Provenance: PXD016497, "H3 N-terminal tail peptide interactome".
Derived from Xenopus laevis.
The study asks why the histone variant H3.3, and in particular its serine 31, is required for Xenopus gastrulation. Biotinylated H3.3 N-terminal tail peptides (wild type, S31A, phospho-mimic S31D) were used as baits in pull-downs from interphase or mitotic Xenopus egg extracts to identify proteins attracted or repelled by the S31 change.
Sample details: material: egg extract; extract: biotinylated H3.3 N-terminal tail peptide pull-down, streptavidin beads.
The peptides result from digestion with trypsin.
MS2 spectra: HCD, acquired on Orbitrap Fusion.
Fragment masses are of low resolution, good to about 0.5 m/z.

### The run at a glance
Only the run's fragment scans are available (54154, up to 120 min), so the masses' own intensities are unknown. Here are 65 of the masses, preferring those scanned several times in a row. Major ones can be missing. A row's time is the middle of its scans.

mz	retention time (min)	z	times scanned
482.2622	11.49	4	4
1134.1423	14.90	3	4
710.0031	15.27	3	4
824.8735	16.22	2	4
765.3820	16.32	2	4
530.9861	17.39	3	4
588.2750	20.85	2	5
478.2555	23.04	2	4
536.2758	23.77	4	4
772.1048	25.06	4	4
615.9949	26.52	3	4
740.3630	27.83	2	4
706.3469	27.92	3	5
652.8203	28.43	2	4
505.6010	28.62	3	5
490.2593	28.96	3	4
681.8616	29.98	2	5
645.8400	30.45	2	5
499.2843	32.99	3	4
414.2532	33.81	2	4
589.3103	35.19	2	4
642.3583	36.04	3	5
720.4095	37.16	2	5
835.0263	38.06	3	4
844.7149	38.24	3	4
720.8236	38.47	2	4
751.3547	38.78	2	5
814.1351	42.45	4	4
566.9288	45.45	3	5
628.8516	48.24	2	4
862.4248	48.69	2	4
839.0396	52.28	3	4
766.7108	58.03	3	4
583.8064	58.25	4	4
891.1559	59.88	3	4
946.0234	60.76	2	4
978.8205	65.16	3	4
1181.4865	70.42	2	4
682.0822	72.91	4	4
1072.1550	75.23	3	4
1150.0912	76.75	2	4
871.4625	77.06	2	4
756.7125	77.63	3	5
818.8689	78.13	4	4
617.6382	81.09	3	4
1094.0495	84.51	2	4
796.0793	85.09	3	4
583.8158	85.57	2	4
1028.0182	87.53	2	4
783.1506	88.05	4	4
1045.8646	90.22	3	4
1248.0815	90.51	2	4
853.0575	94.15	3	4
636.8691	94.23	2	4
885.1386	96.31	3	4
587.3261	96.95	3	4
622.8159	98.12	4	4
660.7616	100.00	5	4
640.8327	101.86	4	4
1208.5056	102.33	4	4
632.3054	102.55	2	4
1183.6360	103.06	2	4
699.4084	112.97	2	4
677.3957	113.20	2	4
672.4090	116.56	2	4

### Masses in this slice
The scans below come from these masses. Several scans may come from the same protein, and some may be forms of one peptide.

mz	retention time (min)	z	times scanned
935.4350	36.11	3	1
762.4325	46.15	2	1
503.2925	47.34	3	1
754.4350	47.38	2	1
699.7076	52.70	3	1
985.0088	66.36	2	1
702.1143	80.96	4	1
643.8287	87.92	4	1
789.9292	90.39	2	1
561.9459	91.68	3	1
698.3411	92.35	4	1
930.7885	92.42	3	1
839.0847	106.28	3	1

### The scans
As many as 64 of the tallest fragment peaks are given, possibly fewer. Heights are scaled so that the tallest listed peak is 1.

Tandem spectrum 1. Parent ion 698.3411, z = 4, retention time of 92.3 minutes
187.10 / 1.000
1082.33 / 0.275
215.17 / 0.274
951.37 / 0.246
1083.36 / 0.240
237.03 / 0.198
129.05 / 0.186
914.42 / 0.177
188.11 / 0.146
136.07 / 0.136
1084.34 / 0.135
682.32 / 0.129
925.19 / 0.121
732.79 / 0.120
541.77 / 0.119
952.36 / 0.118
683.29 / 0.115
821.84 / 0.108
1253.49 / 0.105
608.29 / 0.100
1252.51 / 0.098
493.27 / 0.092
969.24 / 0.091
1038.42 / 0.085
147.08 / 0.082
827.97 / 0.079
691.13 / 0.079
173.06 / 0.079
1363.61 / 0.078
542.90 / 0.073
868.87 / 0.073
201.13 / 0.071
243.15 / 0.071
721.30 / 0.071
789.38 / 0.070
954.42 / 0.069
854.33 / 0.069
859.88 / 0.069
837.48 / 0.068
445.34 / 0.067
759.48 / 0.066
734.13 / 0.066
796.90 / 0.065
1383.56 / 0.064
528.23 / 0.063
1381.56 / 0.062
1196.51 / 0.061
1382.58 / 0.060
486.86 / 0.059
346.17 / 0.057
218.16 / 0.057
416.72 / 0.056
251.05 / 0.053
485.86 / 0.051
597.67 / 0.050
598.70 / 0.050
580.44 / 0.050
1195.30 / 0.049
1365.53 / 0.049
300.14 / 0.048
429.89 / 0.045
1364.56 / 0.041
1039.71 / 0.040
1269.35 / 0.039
Match: TILSANNDHMAQIEGLMDDIDFKAK, 99%
Source protein: Hypoxia up-regulated protein 1 (hyou1.S, A0A8J0U6D9)
Peak identities: 147.08 [y1]; 218.16 [y2]; 346.17 [y3]; 493.27 [y4]; 608.29 [y5]; 721.30 [y6]; 951.37 [y8]; 1082.33 [y9]; 1252.51 [y11]; 1381.56 [y12]; 821.84 [y22^3]; 215.17 [b2]; 129.05 [y1-H2O]; 201.13 [y2-NH3]; 1363.61 [y12-H2O]; 682.32 [y12-H2O^2]; 789.38 [b15-H2O^2]; 187.10 [a2]; 300.14 [a3]; 541.77 [y14^3 or y9^2]; 952.36 [y8 M+1]; 1083.36 [y9 M+1]; 1364.56 [y12-H2O M+1]; 1382.58 [y12 M+1]

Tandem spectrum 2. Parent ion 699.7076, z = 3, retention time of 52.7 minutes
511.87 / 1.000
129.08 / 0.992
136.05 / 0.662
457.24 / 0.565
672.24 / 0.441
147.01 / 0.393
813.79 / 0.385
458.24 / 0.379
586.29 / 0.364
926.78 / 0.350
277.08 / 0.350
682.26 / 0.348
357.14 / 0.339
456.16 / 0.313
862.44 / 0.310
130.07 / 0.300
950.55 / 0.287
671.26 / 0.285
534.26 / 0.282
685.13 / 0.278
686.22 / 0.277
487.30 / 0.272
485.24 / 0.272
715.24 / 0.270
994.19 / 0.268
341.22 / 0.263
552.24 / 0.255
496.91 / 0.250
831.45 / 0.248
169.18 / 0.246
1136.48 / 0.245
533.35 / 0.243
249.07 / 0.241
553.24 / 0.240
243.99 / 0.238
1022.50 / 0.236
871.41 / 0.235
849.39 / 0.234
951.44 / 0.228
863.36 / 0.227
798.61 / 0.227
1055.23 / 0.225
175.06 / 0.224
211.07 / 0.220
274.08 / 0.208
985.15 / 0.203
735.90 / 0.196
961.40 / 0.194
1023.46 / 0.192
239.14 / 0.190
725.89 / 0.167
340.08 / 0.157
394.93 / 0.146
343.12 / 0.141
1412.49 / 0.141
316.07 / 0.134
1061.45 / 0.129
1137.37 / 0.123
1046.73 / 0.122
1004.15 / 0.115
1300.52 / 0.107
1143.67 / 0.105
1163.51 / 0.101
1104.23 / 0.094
Match: KASGEIVYCGQVFEKTPLK, 99%
Source protein: 60S ribosomal protein L18a (XELAEV_18021206mg, A0A974HR59)
Peak identities: 147.01 [y1]; 357.14 [y3]; 458.24 [y4]; 586.29 [y5]; 715.24 [y6]; 862.44 [y7]; 961.40 [y8]; 1412.49 [y12]; 985.15 [y18^2]; 343.12 [b7^2]; 1136.48 [b11]; 871.41 [b16^2]; 129.08 [y1-H2O]; 456.16 [b5-NH3]; 316.07 [a4]; 136.05 [Y immonium]; 1137.37 [b11 M+1]

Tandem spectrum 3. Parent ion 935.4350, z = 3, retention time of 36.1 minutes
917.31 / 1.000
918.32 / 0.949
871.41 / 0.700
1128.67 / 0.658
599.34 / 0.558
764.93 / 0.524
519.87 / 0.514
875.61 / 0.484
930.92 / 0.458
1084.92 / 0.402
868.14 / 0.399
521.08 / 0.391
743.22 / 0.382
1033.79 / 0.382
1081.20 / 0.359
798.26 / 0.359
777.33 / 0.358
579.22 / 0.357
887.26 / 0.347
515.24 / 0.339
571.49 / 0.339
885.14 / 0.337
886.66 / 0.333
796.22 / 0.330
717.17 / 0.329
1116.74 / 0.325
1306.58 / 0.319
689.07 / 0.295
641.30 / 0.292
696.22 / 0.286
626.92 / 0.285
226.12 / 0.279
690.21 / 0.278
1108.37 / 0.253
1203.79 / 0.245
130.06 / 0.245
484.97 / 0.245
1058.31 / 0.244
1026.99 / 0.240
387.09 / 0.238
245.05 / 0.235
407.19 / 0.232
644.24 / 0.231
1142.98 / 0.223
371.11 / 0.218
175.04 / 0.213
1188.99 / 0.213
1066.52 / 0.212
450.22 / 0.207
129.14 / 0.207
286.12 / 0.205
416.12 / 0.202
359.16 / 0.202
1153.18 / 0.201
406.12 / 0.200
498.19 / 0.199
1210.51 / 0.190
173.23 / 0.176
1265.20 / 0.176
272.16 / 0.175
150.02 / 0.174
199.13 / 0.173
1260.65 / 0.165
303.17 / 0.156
Match: GAQ[Deamidated]QVIPCCHCLKCTTQSGRNSCIPR, 15%; or GAQQ[Deamidated]VIPCCHCLKCTTQSGRNSCIPR, 10%; or GAQQVIPCCHCLKCTTQSGRN[Deamidated]SCIPR, 5%; or something unlisted, 70%
Source protein: Ras GTPase-activating protein 1 isoform X1 (rasa1.L, A0A8J1L7B9), if the peptide is right
Peak identities, assuming the first: 175.04 [y1]; 272.16 [y2]; 129.14 [b2]; 798.26 [b8]; 519.87 [b10^2]; 571.49 [b11^2]; 743.22 [b14^2]; 1058.31 [b20^2]; 1265.20 [y23-H2O^2]; 1210.51 [b23^2 or y22^2]

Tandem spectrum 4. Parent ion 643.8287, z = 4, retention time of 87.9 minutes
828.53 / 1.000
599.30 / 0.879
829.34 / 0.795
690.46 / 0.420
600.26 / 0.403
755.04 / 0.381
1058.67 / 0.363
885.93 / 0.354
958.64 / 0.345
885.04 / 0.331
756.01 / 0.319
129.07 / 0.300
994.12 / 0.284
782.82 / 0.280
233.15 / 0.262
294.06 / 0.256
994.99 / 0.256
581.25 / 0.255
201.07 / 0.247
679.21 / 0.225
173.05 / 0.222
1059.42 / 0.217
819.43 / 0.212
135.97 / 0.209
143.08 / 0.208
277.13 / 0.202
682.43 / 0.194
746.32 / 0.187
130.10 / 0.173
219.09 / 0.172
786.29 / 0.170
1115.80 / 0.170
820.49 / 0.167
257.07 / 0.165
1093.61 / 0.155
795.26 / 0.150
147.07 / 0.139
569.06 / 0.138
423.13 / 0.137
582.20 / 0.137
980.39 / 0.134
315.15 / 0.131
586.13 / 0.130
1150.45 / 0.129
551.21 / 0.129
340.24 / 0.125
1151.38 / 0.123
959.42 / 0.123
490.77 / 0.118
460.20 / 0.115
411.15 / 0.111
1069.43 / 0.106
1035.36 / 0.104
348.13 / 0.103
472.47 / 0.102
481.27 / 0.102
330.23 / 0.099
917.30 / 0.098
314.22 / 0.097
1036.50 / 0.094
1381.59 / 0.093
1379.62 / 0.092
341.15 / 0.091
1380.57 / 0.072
Match: AANSLEAFIFETQDKLDQKEFK, 99%
Source protein: a variant or close relative of Hypoxia up-regulated protein 1 (hyou1.S, A0A8J0U6D9)
Peak identities: 147.07 [y1]; 294.06 [y2]; 423.13 [y3]; 551.21 [y4]; 679.21 [y5]; 340.24 [y5^2]; 1035.36 [y8]; 1150.45 [y9]; 1379.62 [y11]; 690.46 [y11^2]; 755.04 [y12^2]; 828.53 [y13^2]; 885.04 [y14^2]; 958.64 [y15^2]; 994.12 [y16^2]; 1058.67 [y17^2]; 143.08 [b2]; 257.07 [b3]; 586.13 [b6]; 917.30 [b9]; 277.13 [y2-NH3]; 819.43 [y13-H2O^2]; 786.29 [b8-H2O]; 129.07 [y1-H2O or b3^2]; 1380.57 [y11 M+1]

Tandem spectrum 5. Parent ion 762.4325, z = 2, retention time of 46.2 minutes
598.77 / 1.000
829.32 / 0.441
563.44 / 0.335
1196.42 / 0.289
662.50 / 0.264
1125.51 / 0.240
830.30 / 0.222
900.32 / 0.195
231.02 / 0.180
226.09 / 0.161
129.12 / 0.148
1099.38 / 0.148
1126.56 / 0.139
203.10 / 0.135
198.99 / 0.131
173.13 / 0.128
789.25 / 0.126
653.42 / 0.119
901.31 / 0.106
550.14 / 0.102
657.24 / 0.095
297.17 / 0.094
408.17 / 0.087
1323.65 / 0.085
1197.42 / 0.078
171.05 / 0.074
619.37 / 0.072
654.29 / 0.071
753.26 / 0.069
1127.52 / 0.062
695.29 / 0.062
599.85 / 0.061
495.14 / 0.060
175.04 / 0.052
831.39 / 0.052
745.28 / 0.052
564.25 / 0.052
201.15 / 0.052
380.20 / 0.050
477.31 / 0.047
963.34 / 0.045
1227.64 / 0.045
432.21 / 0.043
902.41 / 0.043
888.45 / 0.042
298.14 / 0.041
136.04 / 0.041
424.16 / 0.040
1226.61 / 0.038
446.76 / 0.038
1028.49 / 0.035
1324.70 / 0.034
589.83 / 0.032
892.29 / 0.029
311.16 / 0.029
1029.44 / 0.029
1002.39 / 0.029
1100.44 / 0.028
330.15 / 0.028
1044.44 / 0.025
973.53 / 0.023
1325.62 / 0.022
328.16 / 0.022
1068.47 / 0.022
Match: SLPTPKAPSPPLYR, 99%
Source protein: 60S ribosomal protein L18a (XELAEV_18021206mg, A0A974HR59)
Peak identities: 175.04 [y1]; 829.32 [y7]; 900.32 [y8]; 1028.49 [y9]; 1125.51 [y10]; 563.44 [y10^2]; 1226.61 [y11]; 1323.65 [y12]; 662.50 [y12^2]; 201.15 [b2]; 695.29 [b7]; 653.42 [y12-H2O^2]; 173.13 [a2]; 136.04 [Y immonium]; 830.30 [y7 M+1]; 901.31 [y8 M+1]; 1029.44 [y9 M+1]; 1126.56 [y10 M+1]; 1324.70 [y12 M+1]

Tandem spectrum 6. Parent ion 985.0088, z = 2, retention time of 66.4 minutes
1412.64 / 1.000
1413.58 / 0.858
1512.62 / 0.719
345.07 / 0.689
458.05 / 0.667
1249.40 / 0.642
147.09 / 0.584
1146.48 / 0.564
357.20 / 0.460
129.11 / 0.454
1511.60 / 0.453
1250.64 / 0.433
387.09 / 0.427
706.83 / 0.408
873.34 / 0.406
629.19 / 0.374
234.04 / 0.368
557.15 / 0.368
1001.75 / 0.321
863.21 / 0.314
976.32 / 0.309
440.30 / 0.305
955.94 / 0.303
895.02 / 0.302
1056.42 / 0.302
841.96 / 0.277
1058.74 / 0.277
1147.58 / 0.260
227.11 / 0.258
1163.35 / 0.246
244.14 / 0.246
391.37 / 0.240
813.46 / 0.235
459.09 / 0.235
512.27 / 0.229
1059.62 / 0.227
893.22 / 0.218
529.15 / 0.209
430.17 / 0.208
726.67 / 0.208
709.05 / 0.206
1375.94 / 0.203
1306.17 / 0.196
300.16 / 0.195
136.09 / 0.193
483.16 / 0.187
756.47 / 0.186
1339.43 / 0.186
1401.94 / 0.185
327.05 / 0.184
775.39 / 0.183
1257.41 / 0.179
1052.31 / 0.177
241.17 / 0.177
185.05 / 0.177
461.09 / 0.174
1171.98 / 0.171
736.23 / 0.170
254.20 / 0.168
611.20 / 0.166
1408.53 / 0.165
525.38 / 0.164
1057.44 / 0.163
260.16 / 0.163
Compared with scan 2, the neutral mass is about 128.10 Da lighter. The peaks in common include scan 2's y1, y3 and y12.
Match: ASGEIVYCGQVFEKTPLK, 99%
Source protein: 60S ribosomal protein L18a (XELAEV_18021206mg, A0A974HR59)
Peak identities: 147.09 [y1]; 260.16 [y2]; 357.20 [y3]; 1146.48 [y10]; 1249.40 [y11]; 1412.64 [y12]; 706.83 [y12^2]; 345.07 [b4]; 557.15 [b6]; 129.11 [y1-H2O]; 327.05 [b4-H2O]; 430.17 [a5]; 529.15 [a6]; 458.05 [b5 or y4]; 756.47 [y13^2 or b14^2]; 1511.60 [y13 or b14]; 136.09 [Y immonium]; 1147.58 [y10 M+1]; 1413.58 [y12 M+1]

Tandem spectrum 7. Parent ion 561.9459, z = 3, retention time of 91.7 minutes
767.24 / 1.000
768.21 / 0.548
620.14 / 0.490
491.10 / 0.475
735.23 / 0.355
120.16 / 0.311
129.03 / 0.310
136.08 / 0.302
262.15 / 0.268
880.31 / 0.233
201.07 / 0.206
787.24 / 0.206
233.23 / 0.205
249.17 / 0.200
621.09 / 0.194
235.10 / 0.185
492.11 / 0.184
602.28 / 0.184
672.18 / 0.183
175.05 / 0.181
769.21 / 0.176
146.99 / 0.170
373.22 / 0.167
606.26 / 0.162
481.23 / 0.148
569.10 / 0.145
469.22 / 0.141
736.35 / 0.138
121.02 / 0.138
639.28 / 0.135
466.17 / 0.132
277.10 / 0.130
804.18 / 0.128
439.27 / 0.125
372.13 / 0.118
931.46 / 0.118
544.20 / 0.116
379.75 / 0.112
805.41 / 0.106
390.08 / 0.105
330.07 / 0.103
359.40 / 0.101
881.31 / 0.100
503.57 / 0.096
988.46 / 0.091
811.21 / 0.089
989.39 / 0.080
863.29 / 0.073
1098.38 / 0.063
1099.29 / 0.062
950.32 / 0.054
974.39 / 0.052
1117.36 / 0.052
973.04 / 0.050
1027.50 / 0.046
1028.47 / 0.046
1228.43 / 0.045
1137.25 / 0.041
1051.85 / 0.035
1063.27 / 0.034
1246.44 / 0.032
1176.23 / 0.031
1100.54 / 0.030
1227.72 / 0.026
Against scan 4, the neutral mass is about 888.47 Da lighter. Shared peaks include that scan's y1. Moved by the same mass: that scan's y9 to 262.15 (y2 here), y11 to 491.10 (y4 here).
Match: AANSLEAFIFETQDK, 99%
Source protein: Hypoxia up-regulated protein 1 (hyou1.S, A0A8J0U6D9)
Peak identities: 146.99 [y1]; 262.15 [y2]; 390.08 [y3]; 491.10 [y4]; 620.14 [y5]; 767.24 [y6]; 880.31 [y7]; 1027.50 [y8]; 1098.38 [y9]; 804.18 [b8]; 129.03 [y1-H2O]; 372.13 [y3-H2O]; 863.29 [y7-NH3]; 569.10 [b6-NH3]; 787.24 [b8-NH3]; 120.16 [F immonium]; 492.11 [y4 M+1]; 621.09 [y5 M+1]; 768.21 [y6 M+1]; 881.31 [y7 M+1]

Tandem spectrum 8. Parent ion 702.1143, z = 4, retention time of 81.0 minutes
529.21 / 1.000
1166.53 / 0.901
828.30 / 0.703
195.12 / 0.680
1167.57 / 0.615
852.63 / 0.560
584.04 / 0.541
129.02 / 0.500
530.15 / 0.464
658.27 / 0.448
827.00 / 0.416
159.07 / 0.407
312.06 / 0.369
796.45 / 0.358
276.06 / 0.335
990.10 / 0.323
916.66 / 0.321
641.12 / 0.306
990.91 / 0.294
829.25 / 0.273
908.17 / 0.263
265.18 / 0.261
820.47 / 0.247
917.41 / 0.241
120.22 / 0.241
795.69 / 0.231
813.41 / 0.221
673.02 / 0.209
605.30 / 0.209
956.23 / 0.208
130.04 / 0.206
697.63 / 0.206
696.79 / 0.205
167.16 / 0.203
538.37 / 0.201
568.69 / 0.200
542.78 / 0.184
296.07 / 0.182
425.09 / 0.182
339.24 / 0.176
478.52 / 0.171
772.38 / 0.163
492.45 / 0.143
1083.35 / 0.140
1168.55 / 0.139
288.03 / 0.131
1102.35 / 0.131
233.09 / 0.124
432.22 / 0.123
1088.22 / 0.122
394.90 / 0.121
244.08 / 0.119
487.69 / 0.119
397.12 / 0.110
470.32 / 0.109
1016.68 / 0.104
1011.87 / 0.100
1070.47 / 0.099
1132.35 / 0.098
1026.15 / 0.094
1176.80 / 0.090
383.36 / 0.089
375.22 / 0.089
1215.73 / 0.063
Match: GHTTDEWFQLSSHIPLKGIEPGSLR, 99%
Source protein: Ras GTPase-activating protein 1 isoform X1 (rasa1.L, A0A8J1L7B9)
Peak identities: 288.03 [y2]; 375.22 [y3]; 432.22 [y4]; 529.21 [y5]; 265.18 [y5^2]; 658.27 [y6]; 828.30 [y8]; 1166.53 [y11]; 796.45 [y15^2]; 852.63 [y16^2]; 568.69 [y16^3]; 990.10 [y18^2]; 1083.35 [y19^2]; 195.12 [b2]; 296.07 [b3]; 397.12 [b4]; 641.12 [b6]; 487.69 [b8^2]; 1102.35 [b9]; 820.47 [b14^2]; 1215.73 [b22^2]; 956.23 [b8-H2O]; 916.66 [y17^2 or y24^3]; 697.63 [precursor-H2O^4]; 159.07 [W immonium]; 530.15 [y5 M+1]; 829.25 [y8 M+1]; 1167.57 [y11 M+1]

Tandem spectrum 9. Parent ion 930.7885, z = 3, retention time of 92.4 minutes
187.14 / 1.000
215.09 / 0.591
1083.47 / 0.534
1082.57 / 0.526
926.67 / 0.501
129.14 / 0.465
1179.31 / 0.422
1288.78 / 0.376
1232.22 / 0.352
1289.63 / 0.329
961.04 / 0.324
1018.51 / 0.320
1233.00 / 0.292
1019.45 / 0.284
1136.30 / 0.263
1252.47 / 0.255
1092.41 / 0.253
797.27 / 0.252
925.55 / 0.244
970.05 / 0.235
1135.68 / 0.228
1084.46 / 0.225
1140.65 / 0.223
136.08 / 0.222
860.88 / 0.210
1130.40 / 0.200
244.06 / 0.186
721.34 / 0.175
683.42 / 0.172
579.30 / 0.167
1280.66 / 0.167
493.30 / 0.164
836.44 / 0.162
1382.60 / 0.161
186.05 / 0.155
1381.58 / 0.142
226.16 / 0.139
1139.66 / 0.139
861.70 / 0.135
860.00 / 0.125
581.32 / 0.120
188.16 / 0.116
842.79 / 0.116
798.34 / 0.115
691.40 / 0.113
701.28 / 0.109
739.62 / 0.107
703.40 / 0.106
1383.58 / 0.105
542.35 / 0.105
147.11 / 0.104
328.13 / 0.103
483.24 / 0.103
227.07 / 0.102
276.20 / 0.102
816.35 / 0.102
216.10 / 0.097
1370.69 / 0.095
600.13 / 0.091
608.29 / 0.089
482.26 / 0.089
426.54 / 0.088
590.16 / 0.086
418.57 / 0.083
Same neutral mass as scan 1, at another charge and at about the same time. Recurring here: scan 1's b2, y1, y4, y5, y6, y9, y11 and y12.
Match: TILSANNDHMAQIEGLMDDIDFKAK, 99%
Source protein: Hypoxia up-regulated protein 1 (hyou1.S, A0A8J0U6D9)
Peak identities: 147.11 [y1]; 493.30 [y4]; 608.29 [y5]; 721.34 [y6]; 836.44 [y7]; 1082.57 [y9]; 1252.47 [y11]; 1381.58 [y12]; 691.40 [y12^2]; 1232.22 [y22^2]; 1288.78 [y23^2]; 215.09 [b2]; 328.13 [b3]; 600.13 [b6]; 1092.41 [b20^2]; 129.14 [y1-H2O]; 703.40 [y6-H2O]; 187.14 [a2]; 1083.47 [b20-H2O^2 or b20-NH3^2]; 1140.65 [b21-H2O^2 or a11]

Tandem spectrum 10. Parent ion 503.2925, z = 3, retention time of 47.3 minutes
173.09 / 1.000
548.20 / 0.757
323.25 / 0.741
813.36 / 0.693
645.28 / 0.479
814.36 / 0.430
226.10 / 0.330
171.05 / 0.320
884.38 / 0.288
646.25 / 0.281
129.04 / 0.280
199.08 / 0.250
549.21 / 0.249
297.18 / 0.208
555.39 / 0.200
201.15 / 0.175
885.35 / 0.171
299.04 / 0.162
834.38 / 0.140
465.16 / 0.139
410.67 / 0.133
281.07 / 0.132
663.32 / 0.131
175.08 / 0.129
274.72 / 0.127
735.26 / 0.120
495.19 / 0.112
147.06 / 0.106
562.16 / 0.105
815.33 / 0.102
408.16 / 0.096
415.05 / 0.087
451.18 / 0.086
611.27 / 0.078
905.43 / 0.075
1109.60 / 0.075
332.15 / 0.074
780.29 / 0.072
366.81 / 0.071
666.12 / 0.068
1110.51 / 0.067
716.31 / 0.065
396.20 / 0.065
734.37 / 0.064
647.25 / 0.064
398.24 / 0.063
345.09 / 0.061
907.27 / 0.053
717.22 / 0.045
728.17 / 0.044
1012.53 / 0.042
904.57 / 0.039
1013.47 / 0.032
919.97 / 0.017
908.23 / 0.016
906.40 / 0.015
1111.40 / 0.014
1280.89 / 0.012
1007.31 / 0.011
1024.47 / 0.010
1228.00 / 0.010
Match: SLPTPKAPAPPLYR, 99%
Source protein: a variant or close relative of 60S ribosomal protein L18a (XELAEV_18021206mg, A0A974HR59)
Peak identities: 175.08 [y1]; 451.18 [y3]; 226.10 [y3^2]; 548.20 [y4]; 274.72 [y4^2]; 645.28 [y5]; 323.25 [y5^2]; 716.31 [y6]; 813.36 [y7]; 884.38 [y8]; 1012.53 [y9]; 1109.60 [y10]; 555.39 [y10^2]; 201.15 [b2]; 281.07 [b3-NH3]; 173.09 [a2]; 549.21 [y4 M+1]; 814.36 [y7 M+1]; 885.35 [y8 M+1]; 1013.47 [y9 M+1]

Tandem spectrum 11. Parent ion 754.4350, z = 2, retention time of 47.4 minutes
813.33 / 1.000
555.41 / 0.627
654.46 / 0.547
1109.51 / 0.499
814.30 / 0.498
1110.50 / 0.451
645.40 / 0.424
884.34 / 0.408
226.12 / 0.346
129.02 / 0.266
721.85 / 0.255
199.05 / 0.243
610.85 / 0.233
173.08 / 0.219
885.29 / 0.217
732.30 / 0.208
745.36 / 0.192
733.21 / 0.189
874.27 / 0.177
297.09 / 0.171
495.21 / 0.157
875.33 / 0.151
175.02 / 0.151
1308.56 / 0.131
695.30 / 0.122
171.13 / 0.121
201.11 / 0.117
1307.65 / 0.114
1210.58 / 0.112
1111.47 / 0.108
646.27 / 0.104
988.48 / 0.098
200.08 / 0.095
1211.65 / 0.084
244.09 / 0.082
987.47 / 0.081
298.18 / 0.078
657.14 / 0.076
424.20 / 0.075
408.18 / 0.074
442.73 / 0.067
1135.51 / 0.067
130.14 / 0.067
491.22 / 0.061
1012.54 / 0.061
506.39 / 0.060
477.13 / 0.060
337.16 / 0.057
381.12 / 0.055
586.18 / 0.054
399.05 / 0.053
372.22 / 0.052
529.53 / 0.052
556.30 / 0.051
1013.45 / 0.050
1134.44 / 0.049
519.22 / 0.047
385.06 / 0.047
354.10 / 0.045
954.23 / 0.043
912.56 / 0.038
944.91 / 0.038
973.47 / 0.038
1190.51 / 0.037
Same neutral mass as scan 10, in a different charge state and at about the same time. Shared peaks include scan 10's b2, y1, y5, y7, y8, y9, y10 and y10^2.
Match: SLPTPKAPAPPLYR, 99%
Source protein: a variant or close relative of 60S ribosomal protein L18a (XELAEV_18021206mg, A0A974HR59)
Peak identities: 175.02 [y1]; 645.40 [y5]; 813.33 [y7]; 884.34 [y8]; 442.73 [y8^2]; 1012.54 [y9]; 1109.51 [y10]; 555.41 [y10^2]; 1210.58 [y11]; 1307.65 [y12]; 654.46 [y12^2]; 201.11 [b2]; 399.05 [b4]; 695.30 [b7]; 381.12 [b4-H2O]; 173.08 [a2]; 745.36 [precursor-H2O^2]; 646.27 [y5 M+1]; 814.30 [y7 M+1]; 885.29 [y8 M+1]; 1211.65 [y11 M+1]

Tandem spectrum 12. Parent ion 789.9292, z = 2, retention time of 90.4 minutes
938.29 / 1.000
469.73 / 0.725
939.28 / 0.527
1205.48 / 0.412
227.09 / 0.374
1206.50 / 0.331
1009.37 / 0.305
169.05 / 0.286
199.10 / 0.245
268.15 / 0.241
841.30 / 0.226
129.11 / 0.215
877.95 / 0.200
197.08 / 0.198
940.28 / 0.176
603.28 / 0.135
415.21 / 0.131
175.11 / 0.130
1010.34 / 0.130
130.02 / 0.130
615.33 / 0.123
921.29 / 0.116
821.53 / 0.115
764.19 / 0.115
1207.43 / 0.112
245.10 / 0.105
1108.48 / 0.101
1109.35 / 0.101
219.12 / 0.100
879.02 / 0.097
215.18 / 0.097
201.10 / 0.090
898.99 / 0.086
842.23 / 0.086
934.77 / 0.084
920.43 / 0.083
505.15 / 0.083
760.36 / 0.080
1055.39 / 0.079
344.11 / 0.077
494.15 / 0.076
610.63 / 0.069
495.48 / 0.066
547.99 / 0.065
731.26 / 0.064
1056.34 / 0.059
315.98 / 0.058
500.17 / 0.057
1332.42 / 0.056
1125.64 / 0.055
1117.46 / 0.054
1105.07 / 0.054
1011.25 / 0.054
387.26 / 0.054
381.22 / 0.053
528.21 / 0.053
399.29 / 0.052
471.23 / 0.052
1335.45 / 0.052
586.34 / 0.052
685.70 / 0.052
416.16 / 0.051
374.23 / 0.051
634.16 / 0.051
Match: LLFPVAPPEPVEDR, 99%
Source protein: Ras GTPase-activating protein 1 isoform X1 (rasa1.L, A0A8J1L7B9)
Peak identities: 175.11 [y1]; 615.33 [y5]; 841.30 [y7]; 938.29 [y8]; 469.73 [y8^2]; 1009.37 [y9]; 505.15 [y9^2]; 1108.48 [y10]; 1205.48 [y11]; 603.28 [y11^2]; 227.09 [b2]; 374.23 [b3]; 471.23 [b4]; 500.17 [y4-H2O]; 920.43 [y8-H2O]; 921.29 [y8-NH3]; 199.10 [a2]; 842.23 [y7 M+1]; 939.28 [y8 M+1]; 1010.34 [y9 M+1]; 1206.50 [y11 M+1]

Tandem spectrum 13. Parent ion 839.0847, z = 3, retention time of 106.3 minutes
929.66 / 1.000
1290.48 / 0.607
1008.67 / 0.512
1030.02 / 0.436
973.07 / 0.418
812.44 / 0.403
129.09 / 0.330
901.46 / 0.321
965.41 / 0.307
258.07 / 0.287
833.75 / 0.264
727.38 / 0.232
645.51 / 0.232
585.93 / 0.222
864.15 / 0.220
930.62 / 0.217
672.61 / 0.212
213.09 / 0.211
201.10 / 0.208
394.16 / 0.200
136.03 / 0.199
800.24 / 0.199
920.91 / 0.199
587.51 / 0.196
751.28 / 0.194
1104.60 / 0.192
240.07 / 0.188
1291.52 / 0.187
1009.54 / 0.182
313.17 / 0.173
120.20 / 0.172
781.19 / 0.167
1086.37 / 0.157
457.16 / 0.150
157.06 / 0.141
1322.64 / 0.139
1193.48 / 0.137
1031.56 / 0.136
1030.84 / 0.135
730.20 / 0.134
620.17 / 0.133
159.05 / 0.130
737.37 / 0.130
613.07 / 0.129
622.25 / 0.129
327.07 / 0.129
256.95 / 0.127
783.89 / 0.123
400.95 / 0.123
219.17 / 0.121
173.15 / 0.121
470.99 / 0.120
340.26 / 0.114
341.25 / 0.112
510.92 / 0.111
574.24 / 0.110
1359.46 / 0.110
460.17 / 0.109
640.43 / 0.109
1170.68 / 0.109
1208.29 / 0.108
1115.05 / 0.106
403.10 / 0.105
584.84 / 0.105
Match: AANSLEAFIFETQDKLDQAEFK, 90%
Source protein: Hypoxia up-regulated protein 1 (hyou1.S, A0A8J0U6D9)
Peak identities: 622.25 [y5]; 737.37 [y6]; 1322.64 [y11]; 800.24 [y13^2]; 929.66 [y15^2]; 965.41 [y16^2]; 1030.02 [y17^2]; 256.95 [b3]; 457.16 [b5]; 1193.48 [b11]; 240.07 [b3-NH3]; 327.07 [b4-NH3]; 129.09 [y1-H2O or b3^2]; 120.20 [F immonium]

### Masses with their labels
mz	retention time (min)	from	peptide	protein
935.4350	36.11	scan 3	GAQ[Deamidated]QVIPCCHCLKCTTQSGRNSCIPR (only a guess)	rasa1.L, if the peptide is right
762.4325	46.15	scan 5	SLPTPKAPSPPLYR	60S ribosomal protein L18a (A0A974HR59)
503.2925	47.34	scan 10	SLPTPKAPAPPLYR	a variant or close relative of 60S ribosomal protein L18a (A0A974HR59)
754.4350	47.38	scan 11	SLPTPKAPAPPLYR	a variant or close relative of 60S ribosomal protein L18a (A0A974HR59)
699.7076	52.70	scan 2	KASGEIVYCGQVFEKTPLK	60S ribosomal protein L18a (A0A974HR59)
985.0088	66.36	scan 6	ASGEIVYCGQVFEKTPLK	60S ribosomal protein L18a (A0A974HR59)
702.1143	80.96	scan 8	GHTTDEWFQLSSHIPLKGIEPGSLR	rasa1.L
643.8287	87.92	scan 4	AANSLEAFIFETQDKLDQKEFK	a variant or close relative of hyou1.S
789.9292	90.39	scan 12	LLFPVAPPEPVEDR	rasa1.L
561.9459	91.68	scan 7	AANSLEAFIFETQDK	hyou1.S
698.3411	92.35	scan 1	TILSANNDHMAQIEGLMDDIDFKAK	hyou1.S
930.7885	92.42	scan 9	TILSANNDHMAQIEGLMDDIDFKAK	hyou1.S
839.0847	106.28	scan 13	AANSLEAFIFETQDKLDQAEFK	hyou1.S

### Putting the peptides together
- Scans 1, 4, 7, 9 and 13: 4 peptides of Hypoxia up-regulated protein 1 (hyou1.S, A0A8J0U6D9) or of its close relatives.
- Scans 2, 5, 6, 10 and 11: 4 peptides of 60S ribosomal protein L18a (XELAEV_18021206mg, A0A974HR59) or of its close relatives.
- Scans 8 and 12: 2 peptides of Ras GTPase-activating protein 1 isoform X1 (rasa1.L, A0A8J1L7B9). These scans cover residues 165-178 and 580-604 of its 967 residues. Scan 3 may belong here too.